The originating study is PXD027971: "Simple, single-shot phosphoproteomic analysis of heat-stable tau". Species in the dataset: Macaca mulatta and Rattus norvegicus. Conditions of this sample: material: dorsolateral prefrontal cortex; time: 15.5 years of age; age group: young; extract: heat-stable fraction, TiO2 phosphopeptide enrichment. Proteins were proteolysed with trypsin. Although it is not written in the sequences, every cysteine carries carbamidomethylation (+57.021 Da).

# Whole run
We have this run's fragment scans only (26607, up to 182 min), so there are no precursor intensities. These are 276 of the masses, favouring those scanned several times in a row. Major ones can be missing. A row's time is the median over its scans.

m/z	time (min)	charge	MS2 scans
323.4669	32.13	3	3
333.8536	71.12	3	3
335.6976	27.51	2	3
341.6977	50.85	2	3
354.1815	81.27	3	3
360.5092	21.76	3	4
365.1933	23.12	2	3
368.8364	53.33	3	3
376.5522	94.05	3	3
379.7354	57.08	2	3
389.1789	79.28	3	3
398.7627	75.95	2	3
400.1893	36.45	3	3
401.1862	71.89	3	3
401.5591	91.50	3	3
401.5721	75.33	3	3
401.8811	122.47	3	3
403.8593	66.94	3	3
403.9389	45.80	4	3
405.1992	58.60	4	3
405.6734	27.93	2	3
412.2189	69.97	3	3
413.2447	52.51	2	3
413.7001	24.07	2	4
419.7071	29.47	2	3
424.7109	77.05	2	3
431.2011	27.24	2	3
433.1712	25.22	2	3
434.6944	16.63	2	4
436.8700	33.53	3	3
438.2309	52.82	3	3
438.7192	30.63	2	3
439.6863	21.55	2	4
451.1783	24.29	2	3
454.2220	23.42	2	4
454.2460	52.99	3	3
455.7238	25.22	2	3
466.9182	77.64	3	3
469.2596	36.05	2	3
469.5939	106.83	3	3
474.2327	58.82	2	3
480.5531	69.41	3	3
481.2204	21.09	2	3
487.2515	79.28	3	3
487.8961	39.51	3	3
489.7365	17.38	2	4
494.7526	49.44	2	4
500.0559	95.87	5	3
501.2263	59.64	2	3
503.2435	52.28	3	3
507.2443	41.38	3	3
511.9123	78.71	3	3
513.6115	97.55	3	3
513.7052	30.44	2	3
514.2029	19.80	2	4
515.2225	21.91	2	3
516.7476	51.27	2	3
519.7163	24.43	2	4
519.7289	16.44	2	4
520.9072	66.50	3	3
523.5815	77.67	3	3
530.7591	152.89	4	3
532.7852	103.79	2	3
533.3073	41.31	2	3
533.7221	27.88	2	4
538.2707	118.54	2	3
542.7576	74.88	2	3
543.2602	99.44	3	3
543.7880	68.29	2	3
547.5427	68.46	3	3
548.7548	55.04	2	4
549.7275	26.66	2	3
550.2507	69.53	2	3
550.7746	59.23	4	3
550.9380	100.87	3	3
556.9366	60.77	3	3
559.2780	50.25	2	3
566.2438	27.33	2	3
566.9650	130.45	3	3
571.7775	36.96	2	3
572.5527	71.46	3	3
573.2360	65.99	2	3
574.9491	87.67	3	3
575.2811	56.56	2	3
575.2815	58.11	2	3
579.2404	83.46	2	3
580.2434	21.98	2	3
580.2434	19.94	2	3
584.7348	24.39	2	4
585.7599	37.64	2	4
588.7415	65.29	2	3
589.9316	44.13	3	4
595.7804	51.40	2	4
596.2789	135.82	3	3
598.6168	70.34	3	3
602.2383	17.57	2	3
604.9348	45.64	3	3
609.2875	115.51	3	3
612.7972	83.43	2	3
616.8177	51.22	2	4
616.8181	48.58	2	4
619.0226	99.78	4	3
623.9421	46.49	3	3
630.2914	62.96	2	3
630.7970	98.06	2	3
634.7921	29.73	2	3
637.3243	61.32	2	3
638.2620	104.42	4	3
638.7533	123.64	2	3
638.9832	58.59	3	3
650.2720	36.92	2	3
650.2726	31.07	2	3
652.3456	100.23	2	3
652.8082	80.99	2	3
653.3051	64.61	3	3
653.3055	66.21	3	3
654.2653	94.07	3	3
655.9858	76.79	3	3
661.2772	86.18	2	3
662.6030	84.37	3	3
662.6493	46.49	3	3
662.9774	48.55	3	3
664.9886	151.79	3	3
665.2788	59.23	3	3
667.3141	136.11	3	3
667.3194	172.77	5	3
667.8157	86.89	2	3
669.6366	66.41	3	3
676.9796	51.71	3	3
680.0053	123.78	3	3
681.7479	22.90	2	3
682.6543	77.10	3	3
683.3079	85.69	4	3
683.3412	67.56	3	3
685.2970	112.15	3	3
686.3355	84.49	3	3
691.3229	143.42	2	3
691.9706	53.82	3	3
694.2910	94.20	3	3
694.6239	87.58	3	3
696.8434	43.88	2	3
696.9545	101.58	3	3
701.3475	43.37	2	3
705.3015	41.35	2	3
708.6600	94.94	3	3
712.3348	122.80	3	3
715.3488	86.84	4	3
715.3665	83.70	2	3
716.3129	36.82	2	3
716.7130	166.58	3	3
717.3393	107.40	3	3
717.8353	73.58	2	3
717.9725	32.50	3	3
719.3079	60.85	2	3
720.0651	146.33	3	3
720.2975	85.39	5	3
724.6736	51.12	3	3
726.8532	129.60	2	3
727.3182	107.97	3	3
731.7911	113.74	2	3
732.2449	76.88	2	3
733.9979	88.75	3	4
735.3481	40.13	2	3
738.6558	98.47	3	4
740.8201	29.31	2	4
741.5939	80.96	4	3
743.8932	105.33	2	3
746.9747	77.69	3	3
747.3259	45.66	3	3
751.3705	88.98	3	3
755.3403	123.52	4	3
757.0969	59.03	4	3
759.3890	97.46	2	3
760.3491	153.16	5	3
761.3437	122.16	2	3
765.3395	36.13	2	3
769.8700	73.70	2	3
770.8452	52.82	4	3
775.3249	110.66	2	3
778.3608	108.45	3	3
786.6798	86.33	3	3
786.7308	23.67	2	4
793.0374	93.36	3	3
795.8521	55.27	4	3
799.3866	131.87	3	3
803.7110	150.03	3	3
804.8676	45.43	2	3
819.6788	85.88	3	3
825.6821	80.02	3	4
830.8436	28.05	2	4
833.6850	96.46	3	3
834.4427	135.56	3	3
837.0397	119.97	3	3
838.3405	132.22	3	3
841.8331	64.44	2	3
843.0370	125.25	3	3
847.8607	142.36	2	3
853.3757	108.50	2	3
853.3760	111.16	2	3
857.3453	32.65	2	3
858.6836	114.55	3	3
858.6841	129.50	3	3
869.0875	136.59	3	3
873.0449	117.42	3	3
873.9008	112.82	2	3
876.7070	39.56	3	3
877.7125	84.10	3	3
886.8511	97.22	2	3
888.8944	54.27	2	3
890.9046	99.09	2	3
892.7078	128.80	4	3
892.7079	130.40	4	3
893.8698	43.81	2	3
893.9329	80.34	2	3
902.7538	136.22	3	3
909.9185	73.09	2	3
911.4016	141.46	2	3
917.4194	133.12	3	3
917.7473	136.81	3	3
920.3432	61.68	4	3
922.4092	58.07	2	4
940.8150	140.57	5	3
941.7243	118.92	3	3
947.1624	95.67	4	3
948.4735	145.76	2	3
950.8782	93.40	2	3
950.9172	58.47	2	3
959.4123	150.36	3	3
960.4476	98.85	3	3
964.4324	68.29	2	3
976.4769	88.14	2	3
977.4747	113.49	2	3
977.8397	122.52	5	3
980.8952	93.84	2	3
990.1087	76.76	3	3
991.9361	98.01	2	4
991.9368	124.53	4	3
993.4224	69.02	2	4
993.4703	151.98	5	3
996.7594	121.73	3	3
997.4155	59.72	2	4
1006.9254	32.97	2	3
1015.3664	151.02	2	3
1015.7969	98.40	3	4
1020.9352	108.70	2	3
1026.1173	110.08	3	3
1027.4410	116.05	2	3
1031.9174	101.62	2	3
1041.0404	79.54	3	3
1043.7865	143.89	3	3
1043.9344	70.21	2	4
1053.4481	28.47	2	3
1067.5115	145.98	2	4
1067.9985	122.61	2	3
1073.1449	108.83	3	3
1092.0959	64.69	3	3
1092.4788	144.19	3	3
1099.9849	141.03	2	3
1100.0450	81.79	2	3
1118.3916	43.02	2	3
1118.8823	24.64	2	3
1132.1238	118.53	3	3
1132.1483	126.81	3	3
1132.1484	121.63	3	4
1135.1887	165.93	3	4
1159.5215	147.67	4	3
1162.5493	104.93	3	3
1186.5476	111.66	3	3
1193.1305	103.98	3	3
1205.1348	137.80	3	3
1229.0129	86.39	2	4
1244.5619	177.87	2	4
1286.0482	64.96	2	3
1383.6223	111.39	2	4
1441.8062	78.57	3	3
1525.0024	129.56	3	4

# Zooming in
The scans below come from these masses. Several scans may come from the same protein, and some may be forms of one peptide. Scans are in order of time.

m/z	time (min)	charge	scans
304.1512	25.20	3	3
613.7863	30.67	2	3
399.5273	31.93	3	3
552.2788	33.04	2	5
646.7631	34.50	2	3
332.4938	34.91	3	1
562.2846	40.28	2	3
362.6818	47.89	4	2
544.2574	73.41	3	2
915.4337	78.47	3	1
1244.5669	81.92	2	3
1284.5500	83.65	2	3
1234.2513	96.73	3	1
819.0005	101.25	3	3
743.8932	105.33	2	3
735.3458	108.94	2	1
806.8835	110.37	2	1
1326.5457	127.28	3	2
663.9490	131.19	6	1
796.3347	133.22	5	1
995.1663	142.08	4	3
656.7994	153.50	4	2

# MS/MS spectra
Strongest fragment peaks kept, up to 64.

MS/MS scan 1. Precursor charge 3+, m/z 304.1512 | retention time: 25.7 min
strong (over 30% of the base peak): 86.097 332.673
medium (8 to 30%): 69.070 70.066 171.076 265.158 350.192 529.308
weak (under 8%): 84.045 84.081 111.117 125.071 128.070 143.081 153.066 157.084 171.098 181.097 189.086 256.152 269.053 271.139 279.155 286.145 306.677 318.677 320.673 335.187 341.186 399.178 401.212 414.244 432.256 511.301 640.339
Peptide matches:
- IST[+79.9663]PERK [0.80]
- IS[+79.9663]TPERK [0.05]
Fragment matches (first sequence): Imm-P at 70.066, Imm-E-H2O at 84.045, Imm-K-NH3 at 84.081, Imm-L/I at 86.097, y4-H2O^2+ at 256.152, y4^2+ at 265.158, ST[+79.9663] internal at 269.053, y5-H3PO4^2+ at 306.677, y6-H3PO4^2+ at 350.192, y6^2+ at 399.178, y3-H2O at 414.244, y3 at 432.256, y4-H2O at 511.301, y4 at 529.308

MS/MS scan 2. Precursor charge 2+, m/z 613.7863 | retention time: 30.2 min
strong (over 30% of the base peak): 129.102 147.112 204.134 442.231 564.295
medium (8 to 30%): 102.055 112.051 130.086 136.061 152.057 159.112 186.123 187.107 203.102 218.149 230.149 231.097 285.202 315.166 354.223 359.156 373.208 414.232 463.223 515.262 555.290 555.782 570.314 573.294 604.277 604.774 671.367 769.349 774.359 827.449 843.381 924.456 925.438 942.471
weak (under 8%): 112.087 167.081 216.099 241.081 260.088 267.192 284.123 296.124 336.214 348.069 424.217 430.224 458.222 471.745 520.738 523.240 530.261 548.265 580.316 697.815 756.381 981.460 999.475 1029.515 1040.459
Peptide matches:
- VSDGVTKS[+79.9663]PEK [0.99]
Fragment matches: Imm-E at 102.055, y1-H2O at 129.102, y1-NH3 at 130.086, y1 at 147.112, a2 at 159.112, b2 at 187.107, SDG internal at 260.088, b3-H2O at 284.123, b4 at 359.156, y3 at 373.208, y8-H3PO4^2+ at 414.232, y4-H3PO4 at 442.231, b5 at 458.222, y8^2+ at 463.223, y9-H3PO4^2+ at 471.745, y10-H3PO4^2+ at 515.262, y9^2+ at 520.738, precursor-H2O^2+ at 604.774, y6-H3PO4 at 671.367, b8-H3PO4 at 756.381, y6 at 769.349, y8 at 925.438, y10-H3PO4 at 1029.515, y9 at 1040.459

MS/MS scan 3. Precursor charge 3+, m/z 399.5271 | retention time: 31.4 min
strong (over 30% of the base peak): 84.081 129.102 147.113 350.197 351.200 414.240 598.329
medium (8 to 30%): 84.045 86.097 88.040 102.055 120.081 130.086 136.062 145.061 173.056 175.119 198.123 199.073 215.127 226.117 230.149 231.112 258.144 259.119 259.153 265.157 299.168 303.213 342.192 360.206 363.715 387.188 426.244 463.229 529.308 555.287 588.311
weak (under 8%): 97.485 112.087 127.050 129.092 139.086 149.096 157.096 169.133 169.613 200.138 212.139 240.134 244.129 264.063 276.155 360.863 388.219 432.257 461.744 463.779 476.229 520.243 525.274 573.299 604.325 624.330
Peptide matches:
- DGVTKS[+79.9663]PEKR [0.99]
Fragment matches: Imm-E-H2O at 84.045, Imm-K-NH3 at 84.081, a1 at 88.040, Imm-E at 102.055, Imm-R-NH3 at 112.087, a2 at 145.061, b2 at 173.056, y1 at 175.119, GVT-H2O internal at 240.134, a3 at 244.129, GVT internal at 258.144, y4^2+ at 265.157, y2 at 303.213, y6-H3PO4^2+ at 363.715, y3-H2O at 414.240, y3 at 432.257, y7^2+ at 463.229, y8-H3PO4^2+ at 463.779, y4 at 529.308, y5-H3PO4 at 598.329

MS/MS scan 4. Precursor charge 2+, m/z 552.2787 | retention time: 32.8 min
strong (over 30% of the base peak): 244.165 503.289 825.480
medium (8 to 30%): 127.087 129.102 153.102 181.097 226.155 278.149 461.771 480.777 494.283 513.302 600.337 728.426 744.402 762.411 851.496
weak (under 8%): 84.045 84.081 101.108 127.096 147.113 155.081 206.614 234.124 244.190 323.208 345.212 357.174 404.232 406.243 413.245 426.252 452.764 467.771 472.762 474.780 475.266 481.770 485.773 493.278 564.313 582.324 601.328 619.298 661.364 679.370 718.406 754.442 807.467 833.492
Peptide matches:
- T[+79.9663]PPKSPATPK [0.99]
Fragment matches: Imm-K-NH3 at 84.081, Imm-K at 101.108, y1-H2O at 129.102, y1 at 147.113, b2-H3PO4 at 181.097, y2-H2O at 226.155, y2 at 244.165, b3-H3PO4 at 278.149, PPK internal at 323.208, y3 at 345.212, SPAT internal at 357.174, b4-H3PO4 at 406.243, y8^2+ at 413.245, y9-H2O^2+ at 452.764, y9^2+ at 461.771, b5-H3PO4 at 493.278, precursor-H3PO4^2+ at 503.289, y5 at 513.302, y6-H2O at 582.324, y6 at 600.337, b7-H3PO4 at 661.364, y7 at 728.426, b8-H3PO4 at 762.411, y8-H2O at 807.467, y8 at 825.480

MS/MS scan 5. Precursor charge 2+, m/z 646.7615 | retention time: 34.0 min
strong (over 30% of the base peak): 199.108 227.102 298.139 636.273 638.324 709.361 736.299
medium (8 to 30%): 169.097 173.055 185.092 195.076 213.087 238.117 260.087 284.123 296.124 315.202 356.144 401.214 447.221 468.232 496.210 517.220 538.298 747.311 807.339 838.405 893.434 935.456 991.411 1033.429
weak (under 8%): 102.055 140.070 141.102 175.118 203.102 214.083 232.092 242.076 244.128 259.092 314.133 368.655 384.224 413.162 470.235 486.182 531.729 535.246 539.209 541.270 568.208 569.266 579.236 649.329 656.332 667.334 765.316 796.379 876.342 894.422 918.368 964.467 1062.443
Peptide matches:
- DGSPEAPAS[+79.9663]PER [0.99]
Fragment matches: Imm-E at 102.055, AP-CO internal at 141.102, AP internal at 169.097, b2 at 173.055, y1 at 175.118, SP internal at 185.092, PE-CO internal at 199.108, PE internal at 227.102, a3 at 232.092, b3-H2O at 242.076, b3 at 260.087, SPE-H2O internal at 296.124, PEA internal at 298.139, SPE internal at 314.133, y6^2+ at 368.655, y3 at 401.214, y9-H3PO4^2+ at 468.232, y4-H3PO4 at 470.235, b5 at 486.182, y9^2+ at 517.220, b6-H2O at 539.209, y5-H3PO4 at 541.270, y4 at 568.208, y6-H3PO4 at 638.324, y7-H3PO4 at 709.361, y6 at 736.299, y7 at 807.339, y8-H3PO4 at 838.405, y8-H2O at 918.368, y9-H3PO4 at 935.456, y9 at 1033.429

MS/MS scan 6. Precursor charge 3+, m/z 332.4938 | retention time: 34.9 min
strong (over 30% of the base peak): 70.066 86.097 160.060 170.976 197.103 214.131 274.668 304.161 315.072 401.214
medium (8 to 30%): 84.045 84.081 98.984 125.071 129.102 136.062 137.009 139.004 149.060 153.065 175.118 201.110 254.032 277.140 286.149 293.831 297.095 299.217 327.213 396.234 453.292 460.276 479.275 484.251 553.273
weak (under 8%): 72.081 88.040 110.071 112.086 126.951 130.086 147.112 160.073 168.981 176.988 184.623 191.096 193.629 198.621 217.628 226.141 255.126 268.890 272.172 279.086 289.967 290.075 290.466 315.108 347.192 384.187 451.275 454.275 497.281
Peptide matches:
- GRIST[+79.9663]PER [0.60]
- GRIS[+79.9663]TPER [0.40]
Fragment matches (first sequence): Imm-P at 70.066, Imm-E-H2O at 84.045, Imm-L/I at 86.097, Imm-R-NH3 at 112.086, y1 at 175.118, b2-NH3 at 197.103, b4-H2O^2+ at 198.621, y3^2+ at 201.110, b2 at 214.131, y2-H2O at 286.149, a3 at 299.217, y2 at 304.161, b3 at 327.213, y3-NH3 at 384.187, b4-H2O at 396.234, y3 at 401.214, y4-H3PO4 at 484.251, b5-H3PO4 at 497.281

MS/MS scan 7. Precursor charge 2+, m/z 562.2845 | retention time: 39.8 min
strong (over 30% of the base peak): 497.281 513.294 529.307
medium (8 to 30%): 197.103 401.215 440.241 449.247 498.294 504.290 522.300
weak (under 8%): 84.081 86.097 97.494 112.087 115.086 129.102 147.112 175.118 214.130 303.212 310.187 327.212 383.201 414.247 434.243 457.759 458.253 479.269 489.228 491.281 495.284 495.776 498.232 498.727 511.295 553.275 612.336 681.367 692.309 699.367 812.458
Peptide matches:
- GRIST[+79.9663]PERK [0.98]
Fragment matches: Imm-K-NH3 at 84.081, Imm-L/I at 86.097, Imm-R-NH3 at 112.087, y1-H2O at 129.102, y1 at 147.112, b2-NH3 at 197.103, b2 at 214.130, y2 at 303.212, b3-NH3 at 310.187, b3 at 327.212, PER internal at 383.201, b4 at 414.247, b8-H3PO4^2+ at 440.241, b8^2+ at 489.228, b5-H3PO4 at 497.281, y4-H2O at 511.295, precursor-H3PO4^2+ at 513.294, y4 at 529.307, precursor-H2O^2+ at 553.275, y5-H3PO4 at 612.336, b6 at 692.309, y6-H3PO4 at 699.367, y7-H3PO4 at 812.458

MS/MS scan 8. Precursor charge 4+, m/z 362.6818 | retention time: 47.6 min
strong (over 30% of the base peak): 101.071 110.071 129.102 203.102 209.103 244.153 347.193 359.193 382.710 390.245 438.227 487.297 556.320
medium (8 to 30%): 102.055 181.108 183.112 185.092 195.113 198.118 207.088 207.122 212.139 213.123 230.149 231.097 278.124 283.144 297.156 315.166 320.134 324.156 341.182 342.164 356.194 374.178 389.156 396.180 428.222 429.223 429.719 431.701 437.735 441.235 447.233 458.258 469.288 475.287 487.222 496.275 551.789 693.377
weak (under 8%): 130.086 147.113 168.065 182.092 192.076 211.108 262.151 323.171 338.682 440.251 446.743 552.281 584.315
Peptide matches:
- KTEVQAHS[+79.9663]PSRK [0.99]
Fragment matches: Imm-Q at 101.071, Imm-E at 102.055, Imm-H at 110.071, y1-H2O at 129.102, y1-NH3 at 130.086, y1 at 147.113, AH-CO internal at 181.108, PS internal at 185.092, TE-CO internal at 203.102, AH internal at 209.103, b2-H2O at 212.139, b2-NH3 at 213.123, b2 at 230.149, TE internal at 231.097, y4^2+ at 244.153, b3-H2O at 341.182, b3-NH3 at 342.164, y6-H3PO4^2+ at 347.193, b3 at 359.193, y7-H3PO4^2+ at 382.710, y3 at 390.245, y6^2+ at 396.180, y7^2+ at 431.701, b4-H2O at 440.251, b4-NH3 at 441.235, y8-H3PO4^2+ at 446.743, b4 at 458.258, y4-H2O at 469.288, y8-NH3^2+ at 487.222, y4 at 487.297, y9-H3PO4^2+ at 496.275, y5-H3PO4 at 556.320, y6-H3PO4 at 693.377

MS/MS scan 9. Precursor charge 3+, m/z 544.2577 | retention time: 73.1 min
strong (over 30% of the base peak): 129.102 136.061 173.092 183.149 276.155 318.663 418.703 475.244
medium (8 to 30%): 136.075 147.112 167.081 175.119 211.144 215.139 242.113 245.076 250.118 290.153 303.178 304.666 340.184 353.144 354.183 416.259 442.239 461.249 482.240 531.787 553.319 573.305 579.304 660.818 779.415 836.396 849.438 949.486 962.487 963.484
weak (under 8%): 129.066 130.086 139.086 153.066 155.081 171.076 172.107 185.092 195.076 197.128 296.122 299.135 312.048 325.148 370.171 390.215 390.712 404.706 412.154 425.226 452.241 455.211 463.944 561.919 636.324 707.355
Peptide matches:
- ARVDHGAEIITQS[+79.9663]PG [0.75]
- ARVDHGAEIIT[+79.9663]QSPG [0.20]
Fragment matches (first sequence): GA internal at 129.066, y2-H2O at 155.081, y2 at 173.092, IT-H2O internal at 197.128, IT internal at 215.139, y3-H3PO4 at 242.113, b5^2+ at 290.153, b6^2+ at 318.663, b7^2+ at 354.183, y4-H3PO4 at 370.171, b8^2+ at 418.703, b4 at 442.239, b9^2+ at 475.244, b10^2+ at 531.787, b11-H2O^2+ at 573.305, b5 at 579.304, b6 at 636.324, b7 at 707.355, b8 at 836.396, b9 at 949.486

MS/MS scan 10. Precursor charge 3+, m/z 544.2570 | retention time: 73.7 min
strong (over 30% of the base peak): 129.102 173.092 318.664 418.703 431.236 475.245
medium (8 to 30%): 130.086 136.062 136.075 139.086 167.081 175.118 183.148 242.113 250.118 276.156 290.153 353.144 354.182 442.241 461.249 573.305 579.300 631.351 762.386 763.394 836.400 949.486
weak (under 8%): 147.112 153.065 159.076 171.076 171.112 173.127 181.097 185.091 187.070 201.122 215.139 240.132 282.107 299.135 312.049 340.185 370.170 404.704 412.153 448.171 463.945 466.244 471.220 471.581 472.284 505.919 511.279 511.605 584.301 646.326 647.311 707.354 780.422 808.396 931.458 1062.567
Peptide matches:
- ARVDHGAEIITQS[+79.9663]PG [0.80]
- ARVDHGAEIIT[+79.9663]QSPG [0.15]
Fragment matches (first sequence): y2 at 173.092, IT internal at 215.139, y3-H3PO4 at 242.113, b5^2+ at 290.153, b6^2+ at 318.664, b7^2+ at 354.182, y4-H3PO4 at 370.170, b8^2+ at 418.703, b4 at 442.241, b9-H2O^2+ at 466.244, y5-H3PO4 at 471.220, b9^2+ at 475.245, b11-H2O^2+ at 573.305, b5 at 579.300, y6-H3PO4 at 584.301, b7 at 707.354, b8 at 836.400, b9 at 949.486, b10 at 1062.567

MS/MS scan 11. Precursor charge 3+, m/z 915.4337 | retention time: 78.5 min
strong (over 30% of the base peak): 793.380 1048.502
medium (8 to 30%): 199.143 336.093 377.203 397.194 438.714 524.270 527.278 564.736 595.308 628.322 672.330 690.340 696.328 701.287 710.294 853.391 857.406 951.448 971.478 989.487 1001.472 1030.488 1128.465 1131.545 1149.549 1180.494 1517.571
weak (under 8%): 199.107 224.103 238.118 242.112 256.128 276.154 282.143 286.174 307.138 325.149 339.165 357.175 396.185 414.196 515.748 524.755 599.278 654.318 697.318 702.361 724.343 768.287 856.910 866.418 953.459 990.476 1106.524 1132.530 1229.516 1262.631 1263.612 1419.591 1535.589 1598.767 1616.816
Peptide matches:
- AGKSGTSTPTTPGS[+79.9663]TAITPGTPPSYSSR [0.45]
- AGKSGTSTPTTPGST[+79.9663]AITPGTPPSYSSR [0.30]
- AGKSGTSTPTTPGSTAITPGT[+79.9663]PPSYSSR [0.05]
Fragment matches (first sequence): TP internal at 199.107, TPG-H2O internal at 238.118, TPG internal at 256.128, PPS internal at 282.143, TAI internal at 286.174, TTPG internal at 357.175, y7^2+ at 397.194, y8-H2O^2+ at 438.714, y10-H2O^2+ at 515.748, y10^2+ at 524.755, y5 at 599.278, b8-H2O at 672.330, b8 at 690.340, y6 at 696.328, y7 at 793.380, y9 at 951.448, b11-H2O at 971.478, b11 at 989.487, y10-H2O at 1030.488, y10 at 1048.502, y11-H2O at 1131.545, y11-NH3 at 1132.530, y11 at 1149.549, y12 at 1262.631

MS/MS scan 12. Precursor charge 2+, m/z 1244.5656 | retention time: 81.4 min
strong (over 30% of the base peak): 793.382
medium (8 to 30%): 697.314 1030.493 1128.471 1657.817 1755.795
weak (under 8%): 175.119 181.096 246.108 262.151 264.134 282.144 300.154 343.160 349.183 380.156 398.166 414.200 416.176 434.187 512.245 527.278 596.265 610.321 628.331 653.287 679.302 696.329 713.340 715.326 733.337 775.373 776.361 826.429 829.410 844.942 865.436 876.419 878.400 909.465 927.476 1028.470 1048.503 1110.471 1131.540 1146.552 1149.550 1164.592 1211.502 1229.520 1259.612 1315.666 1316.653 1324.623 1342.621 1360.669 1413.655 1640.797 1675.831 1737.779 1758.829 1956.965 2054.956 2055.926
Peptide matches:
- SGTSTPTTPGSTAITPGT[+79.9663]PPSYSSR [0.99]
Fragment matches: y1 at 175.119, b3 at 246.108, y2 at 262.151, PPS-H2O internal at 264.134, PPS internal at 282.144, TPT internal at 300.154, TPGS internal at 343.160, y3 at 349.183, PGSTA internal at 414.200, b5-H2O at 416.176, b5 at 434.187, y4 at 512.245, y6-NH3 at 679.302, y6 at 696.329, b8-H2O at 715.326, b8 at 733.337, y7-H2O at 775.373, y7-NH3 at 776.361, y7 at 793.382, y17-H3PO4^2+ at 829.410, y8-H3PO4 at 876.419, y17^2+ at 878.400, y10-H3PO4 at 1030.493, y10-H2O at 1110.471, y10 at 1128.471, y11-H3PO4 at 1131.540, y11-H2O at 1211.502, y11 at 1229.520, b14 at 1259.612, y13-H3PO4 at 1315.666, b15 at 1360.669, y17-H3PO4 at 1657.817, y17-H2O at 1737.779, y17 at 1755.795, y20-H3PO4 at 1956.965, y20 at 2054.956

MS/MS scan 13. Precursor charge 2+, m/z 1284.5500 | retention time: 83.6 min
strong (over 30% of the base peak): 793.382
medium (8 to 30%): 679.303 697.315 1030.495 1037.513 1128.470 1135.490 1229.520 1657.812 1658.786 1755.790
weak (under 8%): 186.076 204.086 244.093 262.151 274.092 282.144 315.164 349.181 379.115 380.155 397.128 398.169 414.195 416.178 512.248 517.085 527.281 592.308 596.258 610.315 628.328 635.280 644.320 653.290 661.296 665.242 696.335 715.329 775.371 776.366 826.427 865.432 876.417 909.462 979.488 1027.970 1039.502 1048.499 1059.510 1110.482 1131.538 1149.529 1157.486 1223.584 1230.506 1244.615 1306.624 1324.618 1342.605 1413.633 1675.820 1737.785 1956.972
Peptide matches:
- SGTST[+79.9663]PTTPGSTAITPGT[+79.9663]PPSYSSR [0.40]
- SGTS[+79.9663]TPTTPGSTAITPGT[+79.9663]PPSYSSR [0.25]
- S[+79.9663]GTSTPTTPGSTAITPGT[+79.9663]PPSYSSR [0.20]
- SGT[+79.9663]STPTTPGSTAITPGT[+79.9663]PPSYSSR [0.15]
Fragment matches (first sequence): y2 at 262.151, PPS internal at 282.144, y3 at 349.181, PGSTA internal at 414.195, b5-H3PO4 at 416.178, y4 at 512.248, PGSTAI internal at 527.281, y6-NH3 at 679.303, y6 at 696.335, b8-H3PO4 at 715.329, y7-H2O at 775.371, y7-NH3 at 776.366, y7 at 793.382, y8-H3PO4 at 876.417, y20^2+ at 1027.970, y10-H3PO4 at 1030.495, y10 at 1128.470, y11-H3PO4 at 1131.538, y11 at 1229.520, y12-H3PO4 at 1244.615, y12 at 1342.605, y13 at 1413.633, y17-H3PO4 at 1657.812, y17-H2O at 1737.785, y17 at 1755.790, y20-H3PO4 at 1956.972

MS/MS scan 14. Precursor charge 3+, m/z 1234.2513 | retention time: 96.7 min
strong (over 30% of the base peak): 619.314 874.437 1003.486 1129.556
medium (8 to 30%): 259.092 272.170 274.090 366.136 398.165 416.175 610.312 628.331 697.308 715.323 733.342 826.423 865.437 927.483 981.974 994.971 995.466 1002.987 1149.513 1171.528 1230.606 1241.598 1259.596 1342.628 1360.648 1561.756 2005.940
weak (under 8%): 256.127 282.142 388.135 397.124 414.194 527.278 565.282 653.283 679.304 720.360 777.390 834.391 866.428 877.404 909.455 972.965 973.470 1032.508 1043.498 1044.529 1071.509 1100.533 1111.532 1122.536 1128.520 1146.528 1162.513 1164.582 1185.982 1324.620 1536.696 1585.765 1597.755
Peptide matches:
- SGTSTPTTPGSTAITPGT[+79.9663]PPSYSSRTPGTPGTPSYPR as its M+1 isotope [0.70]
- SGTSTPTTPGSTAIT[+79.9663]PGTPPSYSSRTPGTPGTPSYPR as its M+1 isotope [0.10]
Fragment matches (first sequence): TPG internal at 256.127, y2 at 272.170, PPS internal at 282.142, PGSTA internal at 414.194, b5-H2O at 416.175, PGSTAI internal at 527.278, y11^2+ at 565.282, y5 at 619.314, b8-H2O at 715.323, y6 at 720.360, b8 at 733.342, y7 at 777.390, y8 at 874.437, y19^2+ at 1002.987, y19^2+ M+1 at 1003.486, y10 at 1032.508, y11-H2O at 1111.532, b13-H2O at 1128.520, y11 at 1129.556, b13 at 1146.528, y12 at 1230.606, b14-H2O at 1241.598, b14 at 1259.596, b15-H2O at 1342.628, b15 at 1360.648, b18-H3PO4 at 1597.755

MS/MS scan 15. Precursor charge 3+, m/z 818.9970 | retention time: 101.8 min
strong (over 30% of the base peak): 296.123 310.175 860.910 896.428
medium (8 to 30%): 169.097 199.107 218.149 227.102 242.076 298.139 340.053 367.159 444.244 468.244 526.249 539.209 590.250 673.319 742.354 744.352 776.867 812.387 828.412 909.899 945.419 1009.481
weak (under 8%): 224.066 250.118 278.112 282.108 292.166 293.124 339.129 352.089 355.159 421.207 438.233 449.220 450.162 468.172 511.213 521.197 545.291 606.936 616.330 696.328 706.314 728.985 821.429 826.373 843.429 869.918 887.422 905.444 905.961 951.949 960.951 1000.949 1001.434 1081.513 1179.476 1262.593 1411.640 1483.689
Peptide matches:
- DGS[+79.9663]PEAPAS[+79.9663]PEREEVAFSEYK [0.99]
Fragment matches: AP internal at 169.097, PE-CO internal at 199.107, PE internal at 227.102, b3-H3PO4 at 242.076, y2-H2O at 292.166, PEA internal at 298.139, y2 at 310.175, b4-H3PO4 at 339.129, b3 at 340.053, y3-H2O at 421.207, b5-H3PO4 at 468.172, y4 at 526.249, b6-H3PO4 at 539.209, y5 at 673.319, y12^2+ at 742.354, y6 at 744.352, y13-H3PO4^2+ at 776.867, y14-H3PO4^2+ at 812.387, y7 at 843.429, y15-H3PO4^2+ at 860.910, y16-H3PO4^2+ at 896.428, y15^2+ at 909.899, y16^2+ at 945.419, y17-H3PO4^2+ at 960.951, y17-NH3^2+ at 1001.434, y18-H3PO4^2+ at 1009.481

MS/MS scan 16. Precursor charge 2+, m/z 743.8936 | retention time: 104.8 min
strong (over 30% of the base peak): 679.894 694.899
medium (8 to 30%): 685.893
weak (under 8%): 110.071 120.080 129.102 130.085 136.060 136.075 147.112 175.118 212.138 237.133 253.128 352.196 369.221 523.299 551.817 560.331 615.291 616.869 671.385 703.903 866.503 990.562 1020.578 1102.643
Peptide matches:
- S[+79.9663]SLPRPSSILPPR [0.65]
- SS[+79.9663]LPRPSSILPPR [0.25]
Fragment matches (first sequence): y1 at 175.118, y3-NH3 at 352.196, y3 at 369.221, b5-H3PO4 at 523.299, y10-NH3^2+ at 551.817, y10^2+ at 560.331, y11^2+ at 616.869, precursor-H3PO4^2+ at 694.899, y8 at 866.503, b10-H3PO4 at 1020.578

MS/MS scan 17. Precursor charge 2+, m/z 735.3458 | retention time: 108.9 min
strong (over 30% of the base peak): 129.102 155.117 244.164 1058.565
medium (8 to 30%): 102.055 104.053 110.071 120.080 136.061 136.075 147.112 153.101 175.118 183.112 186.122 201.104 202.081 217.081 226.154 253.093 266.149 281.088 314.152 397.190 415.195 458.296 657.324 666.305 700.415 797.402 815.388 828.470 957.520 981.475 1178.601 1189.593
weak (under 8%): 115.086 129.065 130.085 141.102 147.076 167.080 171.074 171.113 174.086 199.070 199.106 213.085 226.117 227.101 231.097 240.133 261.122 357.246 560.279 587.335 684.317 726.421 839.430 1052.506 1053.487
Peptide matches:
- S[+79.9663]IMTEQLETIPK [0.99]
Fragment matches: Imm-E at 102.055, Imm-M at 104.053, y1-H2O at 129.102, y1-NH3 at 130.085, y1 at 147.112, b2-H3PO4 at 183.112, TE-H2O internal at 213.085, y2-H2O at 226.154, TE internal at 231.097, y2 at 244.164, a2 at 253.093, b2 at 281.088, b3-H3PO4 at 314.152, y3 at 357.246, b4-H3PO4 at 415.195, y4 at 458.296, y5 at 587.335, y6 at 700.415, y7 at 828.470, y8 at 957.520, y9 at 1058.565, y10 at 1189.593

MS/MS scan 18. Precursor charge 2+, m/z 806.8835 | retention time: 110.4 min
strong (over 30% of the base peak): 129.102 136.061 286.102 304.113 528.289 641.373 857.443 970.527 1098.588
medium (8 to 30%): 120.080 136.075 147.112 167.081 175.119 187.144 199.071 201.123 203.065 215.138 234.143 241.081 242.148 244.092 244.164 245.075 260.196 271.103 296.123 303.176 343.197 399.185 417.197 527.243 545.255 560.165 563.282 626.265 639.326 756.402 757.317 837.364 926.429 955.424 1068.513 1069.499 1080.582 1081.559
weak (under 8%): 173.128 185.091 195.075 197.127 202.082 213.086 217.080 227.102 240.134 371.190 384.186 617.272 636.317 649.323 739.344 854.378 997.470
Peptide matches:
- SDTLQITDLGVS[+79.9663]GAR [0.99]
Fragment matches: y1 at 175.119, TL-CO internal at 187.144, TL-H2O internal at 197.127, DT-H2O internal at 199.071, b2 at 203.065, TL internal at 215.138, DT internal at 217.080, LQ internal at 242.148, b3-H2O at 286.102, y3 at 303.176, b3 at 304.113, TLQ internal at 343.197, b4-H2O at 399.185, b4 at 417.197, b5-H2O at 527.243, y6-H3PO4 at 528.289, b5 at 545.255, y6 at 626.265, y7-H3PO4 at 641.373, y7 at 739.344, y8-H3PO4 at 756.402, y8 at 854.378, y9-H3PO4 at 857.443, y9 at 955.424, y10-H3PO4 at 970.527, y10 at 1068.513, y11-H3PO4 at 1098.588

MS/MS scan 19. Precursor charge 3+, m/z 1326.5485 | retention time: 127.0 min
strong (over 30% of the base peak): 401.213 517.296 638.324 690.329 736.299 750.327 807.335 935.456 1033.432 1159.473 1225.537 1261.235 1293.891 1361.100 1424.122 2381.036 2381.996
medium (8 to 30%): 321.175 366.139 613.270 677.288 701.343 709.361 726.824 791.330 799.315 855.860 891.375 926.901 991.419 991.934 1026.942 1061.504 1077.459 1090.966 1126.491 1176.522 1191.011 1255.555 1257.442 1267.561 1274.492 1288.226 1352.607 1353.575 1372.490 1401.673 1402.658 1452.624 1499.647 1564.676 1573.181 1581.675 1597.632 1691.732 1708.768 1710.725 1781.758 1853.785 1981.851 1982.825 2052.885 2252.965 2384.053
Relative to scan 5, the neutral mass is about 2685.12 Da heavier. Shared peaks include scan 5's y3, y6, y7 and y9.
Peptide matches:
- RPSPHDEEEFEVEEAAEAQAEPKDGS[+79.9663]PEAPAS[+79.9663]PER [0.99]
Fragment matches: y3 at 401.213, y6-H3PO4 at 638.324, b11^2+ at 677.288, b6 at 690.329, y7-H3PO4 at 709.361, b12^2+ at 726.824, y6 at 736.299, y14-H3PO4^2+ at 750.327, b13^2+ at 791.330, y14^2+ at 799.315, y7 at 807.335, b14^2+ at 855.860, b15^2+ at 891.375, b16^2+ at 926.901, y9-H3PO4 at 935.456, b17^2+ at 991.419, b18^2+ at 1026.942, y9 at 1033.432, b9 at 1077.459, b19^2+ at 1090.966, b20^2+ at 1126.491, y11-H3PO4 at 1159.473, b21^2+ at 1191.011, y11 at 1257.442, y12-H3PO4 at 1274.492, precursor-H3PO4^3+ at 1293.891, b24-NH3^2+ at 1352.607, b11 at 1353.575, b24^2+ at 1361.100, y12 at 1372.490, b26-H3PO4^2+ at 1424.122, b12 at 1452.624, y14-H3PO4 at 1499.647, b13-NH3 at 1564.676, b13 at 1581.675, y14 at 1597.632, b14 at 1710.725, b15 at 1781.758, b17 at 1981.851, b18 at 2052.885, b21 at 2381.036

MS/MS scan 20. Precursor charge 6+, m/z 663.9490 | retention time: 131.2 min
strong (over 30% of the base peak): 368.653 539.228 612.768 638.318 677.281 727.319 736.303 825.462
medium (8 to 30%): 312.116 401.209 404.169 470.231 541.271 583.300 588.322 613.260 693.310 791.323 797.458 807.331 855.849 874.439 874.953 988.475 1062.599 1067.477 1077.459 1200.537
Peptide matches:
- RPSPHDEEEFEVEEAAEAQAEPKDGS[+79.9663]PEAPAS[+79.9663]PER as its M+1 isotope [0.85]
Fragment matches: y6^2+ at 368.653, y3 at 401.209, y7^2+ at 404.169, y4-H3PO4 at 470.231, b9^2+ at 539.228, y5-H3PO4 at 541.271, b10^2+ at 612.768, y6-H3PO4 at 638.318, b11^2+ at 677.281, y6 at 736.303, b13^2+ at 791.323, y7 at 807.331, b14^2+ at 855.849, b9 at 1077.459

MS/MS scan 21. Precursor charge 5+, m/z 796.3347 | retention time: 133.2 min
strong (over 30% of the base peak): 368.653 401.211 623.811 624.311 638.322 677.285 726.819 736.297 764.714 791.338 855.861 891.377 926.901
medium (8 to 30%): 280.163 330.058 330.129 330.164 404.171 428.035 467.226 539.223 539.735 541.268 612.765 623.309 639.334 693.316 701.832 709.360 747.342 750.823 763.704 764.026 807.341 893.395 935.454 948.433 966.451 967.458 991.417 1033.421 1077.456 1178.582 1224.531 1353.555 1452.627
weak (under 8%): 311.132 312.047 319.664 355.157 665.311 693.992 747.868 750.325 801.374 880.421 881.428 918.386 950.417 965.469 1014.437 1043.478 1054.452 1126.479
The same neutral mass as scan 19, in a different charge state, but 6 min later. The peaks in common include scan 19's b15^2+, b16^2+, b17^2+, b20^2+, y3, y6, y7 and y9.
Peptide matches:
- RPSPHDEEEFEVEEAAEAQAEPKDGS[+79.9663]PEAPAS[+79.9663]PER [0.99]
Fragment matches: y6-H3PO4^2+ at 319.664, EEA internal at 330.129, y6^2+ at 368.653, y3 at 401.211, y7^2+ at 404.171, b9^2+ at 539.223, y5-H3PO4 at 541.268, b10^2+ at 612.765, y6-H3PO4 at 638.322, b11^2+ at 677.285, y7-H3PO4 at 709.360, b12^2+ at 726.819, y6 at 736.297, y14-H3PO4^2+ at 750.325, y14-H3PO4^2+ M+1 at 750.823, b13^2+ at 791.338, y7 at 807.341, b14^2+ at 855.861, b15^2+ at 891.377, b16-NH3^2+ at 918.386, b16^2+ at 926.901, y9-H3PO4 at 935.454, b17^2+ at 991.417, y19-H3PO4^2+ at 1014.437, y9 at 1033.421, b9 at 1077.456, b20^2+ at 1126.479, b10 at 1224.531, b11 at 1353.555, b12 at 1452.627

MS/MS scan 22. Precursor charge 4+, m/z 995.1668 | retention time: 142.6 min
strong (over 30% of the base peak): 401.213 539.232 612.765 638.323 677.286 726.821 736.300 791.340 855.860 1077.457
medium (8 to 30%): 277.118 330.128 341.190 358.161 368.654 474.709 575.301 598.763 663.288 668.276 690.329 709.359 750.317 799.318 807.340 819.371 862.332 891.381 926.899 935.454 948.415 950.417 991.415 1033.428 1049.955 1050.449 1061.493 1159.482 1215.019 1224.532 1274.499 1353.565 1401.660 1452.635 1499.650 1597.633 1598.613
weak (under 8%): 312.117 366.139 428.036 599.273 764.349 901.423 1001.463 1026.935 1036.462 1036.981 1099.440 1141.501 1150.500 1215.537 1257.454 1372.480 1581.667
Same neutral mass as scan 21, at another charge, but 9 min later. The peaks in common include scan 21's b15^2+, b16^2+, b17^2+, y3, y6, y6^2+, y7 and y9.
Peptide matches:
- RPSPHDEEEFEVEEAAEAQAEPKDGS[+79.9663]PEAPAS[+79.9663]PER [0.99]
Fragment matches: EF internal at 277.118, EEA-H2O internal at 312.117, EEA internal at 330.128, b3 at 341.190, EVE internal at 358.161, y6^2+ at 368.654, y3 at 401.213, b8^2+ at 474.709, b9^2+ at 539.232, b5 at 575.301, b10^2+ at 612.765, y6-H3PO4 at 638.323, b11-H2O^2+ at 668.276, b11^2+ at 677.286, b6 at 690.329, y7-H3PO4 at 709.359, b12^2+ at 726.821, y6 at 736.300, y14-H3PO4^2+ at 750.317, b13^2+ at 791.340, y14^2+ at 799.318, y7 at 807.340, b7 at 819.371, b14^2+ at 855.860, b15^2+ at 891.381, b16^2+ at 926.899, y9-H3PO4 at 935.454, b8 at 948.415, b17^2+ at 991.415, b18^2+ at 1026.935, y9 at 1033.428, y20-H3PO4^2+ at 1049.955, y20-H3PO4^2+ M+1 at 1050.449, b9 at 1077.457, y11-H3PO4 at 1159.482, b10 at 1224.532, y11 at 1257.454, y34^3+ at 1274.499, b11 at 1353.565, y12 at 1372.480, b12 at 1452.635, y14-H3PO4 at 1499.650, b13 at 1581.667, y14 at 1597.633

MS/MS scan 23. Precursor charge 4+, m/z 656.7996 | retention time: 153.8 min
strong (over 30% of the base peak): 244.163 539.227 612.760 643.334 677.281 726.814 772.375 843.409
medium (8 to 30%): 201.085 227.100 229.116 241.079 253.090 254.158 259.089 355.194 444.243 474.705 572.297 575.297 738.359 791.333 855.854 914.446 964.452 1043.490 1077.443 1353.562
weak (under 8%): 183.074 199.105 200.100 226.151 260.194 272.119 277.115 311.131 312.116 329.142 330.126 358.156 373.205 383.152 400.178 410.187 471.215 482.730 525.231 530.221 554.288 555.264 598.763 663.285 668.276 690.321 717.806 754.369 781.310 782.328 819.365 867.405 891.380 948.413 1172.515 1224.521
Compared with scan 19, this peptide measures about 1353.45 Da lighter. Shared peaks include scan 19's b6, b9, b11, b11^2+, b12^2+, b13^2+, b14^2+ and b15^2+.
Peptide matches:
- RPSPHDEEEFEVEEAAEAQAEPK [0.99]
Fragment matches: EA-H2O internal at 183.074, EP-CO internal at 199.105, AQ internal at 200.100, EA internal at 201.085, y2-H2O at 226.151, EP internal at 227.100, EV internal at 229.116, EE-H2O internal at 241.079, y2 at 244.163, HD internal at 253.090, b2 at 254.158, EE internal at 259.089, EAA internal at 272.119, EF internal at 277.115, EAQ-H2O internal at 311.131, EEA-H2O internal at 312.116, EAQ internal at 329.142, EEA internal at 330.126, y3-H2O at 355.194, EVE internal at 358.156, y3 at 373.205, AEAQ internal at 400.178, b7^2+ at 410.187, y4 at 444.243, b8^2+ at 474.705, b9-H2O^2+ at 530.221, b9^2+ at 539.227, y5-H2O at 554.288, y5-NH3 at 555.264, y5 at 572.297, b5 at 575.297, b10^2+ at 612.760, y6 at 643.334, b11-H2O^2+ at 668.276, b11^2+ at 677.281, b6 at 690.321, b12-H2O^2+ at 717.806, b12^2+ at 726.814, y7-H2O at 754.369, y7 at 772.375, b13-H2O^2+ at 782.328, b13^2+ at 791.333, b7 at 819.365, y8 at 843.409, b14^2+ at 855.854, b15^2+ at 891.380, y9 at 914.446, b8 at 948.413, y10 at 1043.490, b9 at 1077.443, b10 at 1224.521, b11 at 1353.562

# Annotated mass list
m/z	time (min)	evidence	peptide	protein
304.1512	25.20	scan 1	IST[+79.9663]PERK (site uncertain)	Microtubule-associated protein (G7N8T0)
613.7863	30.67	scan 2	VSDGVTKS[+79.9663]PEK	Microtubule-associated protein (G7N8T0)
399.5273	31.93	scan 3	DGVTKS[+79.9663]PEKR	Microtubule-associated protein (G7N8T0)
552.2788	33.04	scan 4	T[+79.9663]PPKSPATPK	Microtubule-associated protein (G7N8T0)
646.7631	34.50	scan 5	DGSPEAPAS[+79.9663]PER	Microtubule-associated protein (G7N8T0)
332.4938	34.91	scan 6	GRIST[+79.9663]PER (site uncertain)	Microtubule-associated protein (G7N8T0)
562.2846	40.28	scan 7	GRIST[+79.9663]PERK	Microtubule-associated protein (G7N8T0)
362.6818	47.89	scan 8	KTEVQAHS[+79.9663]PSRK	Microtubule-associated protein (G7N8T0)
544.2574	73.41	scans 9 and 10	ARVDHGAEIITQS[+79.9663]PG (site uncertain)	Microtubule-associated protein (G7N8T0)
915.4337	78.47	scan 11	AGKSGTSTPTTPGS[+79.9663]TAITPGTPPSYSSR (only a guess)	Microtubule-associated protein (G7N8T0), if the peptide is right
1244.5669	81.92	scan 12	SGTSTPTTPGSTAITPGT[+79.9663]PPSYSSR	Microtubule-associated protein (G7N8T0)
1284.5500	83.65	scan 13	SGTST[+79.9663]PTTPGSTAITPGT[+79.9663]PPSYSSR (site uncertain)	Microtubule-associated protein (G7N8T0)
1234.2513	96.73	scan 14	SGTSTPTTPGSTAITPGT[+79.9663]PPSYSSRTPGTPGTPSYPR as its M+1 isotope (uncertain)	Microtubule-associated protein (G7N8T0), if the peptide is right
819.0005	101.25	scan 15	DGS[+79.9663]PEAPAS[+79.9663]PEREEVAFSEYK	Microtubule-associated protein (G7N8T0)
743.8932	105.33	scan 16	S[+79.9663]SLPRPSSILPPR (site uncertain)	Microtubule-associated protein (G7N8T0)
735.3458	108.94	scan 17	S[+79.9663]IMTEQLETIPK	Microtubule-associated protein (G7N8T0)
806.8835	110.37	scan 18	SDTLQITDLGVS[+79.9663]GAR	Microtubule-associated protein (G7N8T0)
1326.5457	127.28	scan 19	RPSPHDEEEFEVEEAAEAQAEPKDGS[+79.9663]PEAPAS[+79.9663]PER	Microtubule-associated protein (G7N8T0)
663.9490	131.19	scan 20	RPSPHDEEEFEVEEAAEAQAEPKDGS[+79.9663]PEAPAS[+79.9663]PER as its M+1 isotope	Microtubule-associated protein (G7N8T0)
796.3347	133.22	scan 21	RPSPHDEEEFEVEEAAEAQAEPKDGS[+79.9663]PEAPAS[+79.9663]PER	Microtubule-associated protein (G7N8T0)
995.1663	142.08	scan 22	RPSPHDEEEFEVEEAAEAQAEPKDGS[+79.9663]PEAPAS[+79.9663]PER	Microtubule-associated protein (G7N8T0)
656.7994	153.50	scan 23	RPSPHDEEEFEVEEAAEAQAEPK	Microtubule-associated protein (G7N8T0)

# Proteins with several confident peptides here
- Scans 1, 2, 3, 4, 5, 6, 7, 8, 9, 10, 12, 13, 15, 16, 17, 18, 19, 20, 21, 22 and 23: 16 peptides of Microtubule-associated protein (EGK_04746, G7N8T0). These scans cover residues 1252-1266, 1322-1365, 1398-1409, 1436-1444, 1473-1484, 1527-1551, 1588-1612, 1649-1658 and 1770-1784 of its 1827 residues. Scans 11 and 14 may belong here too.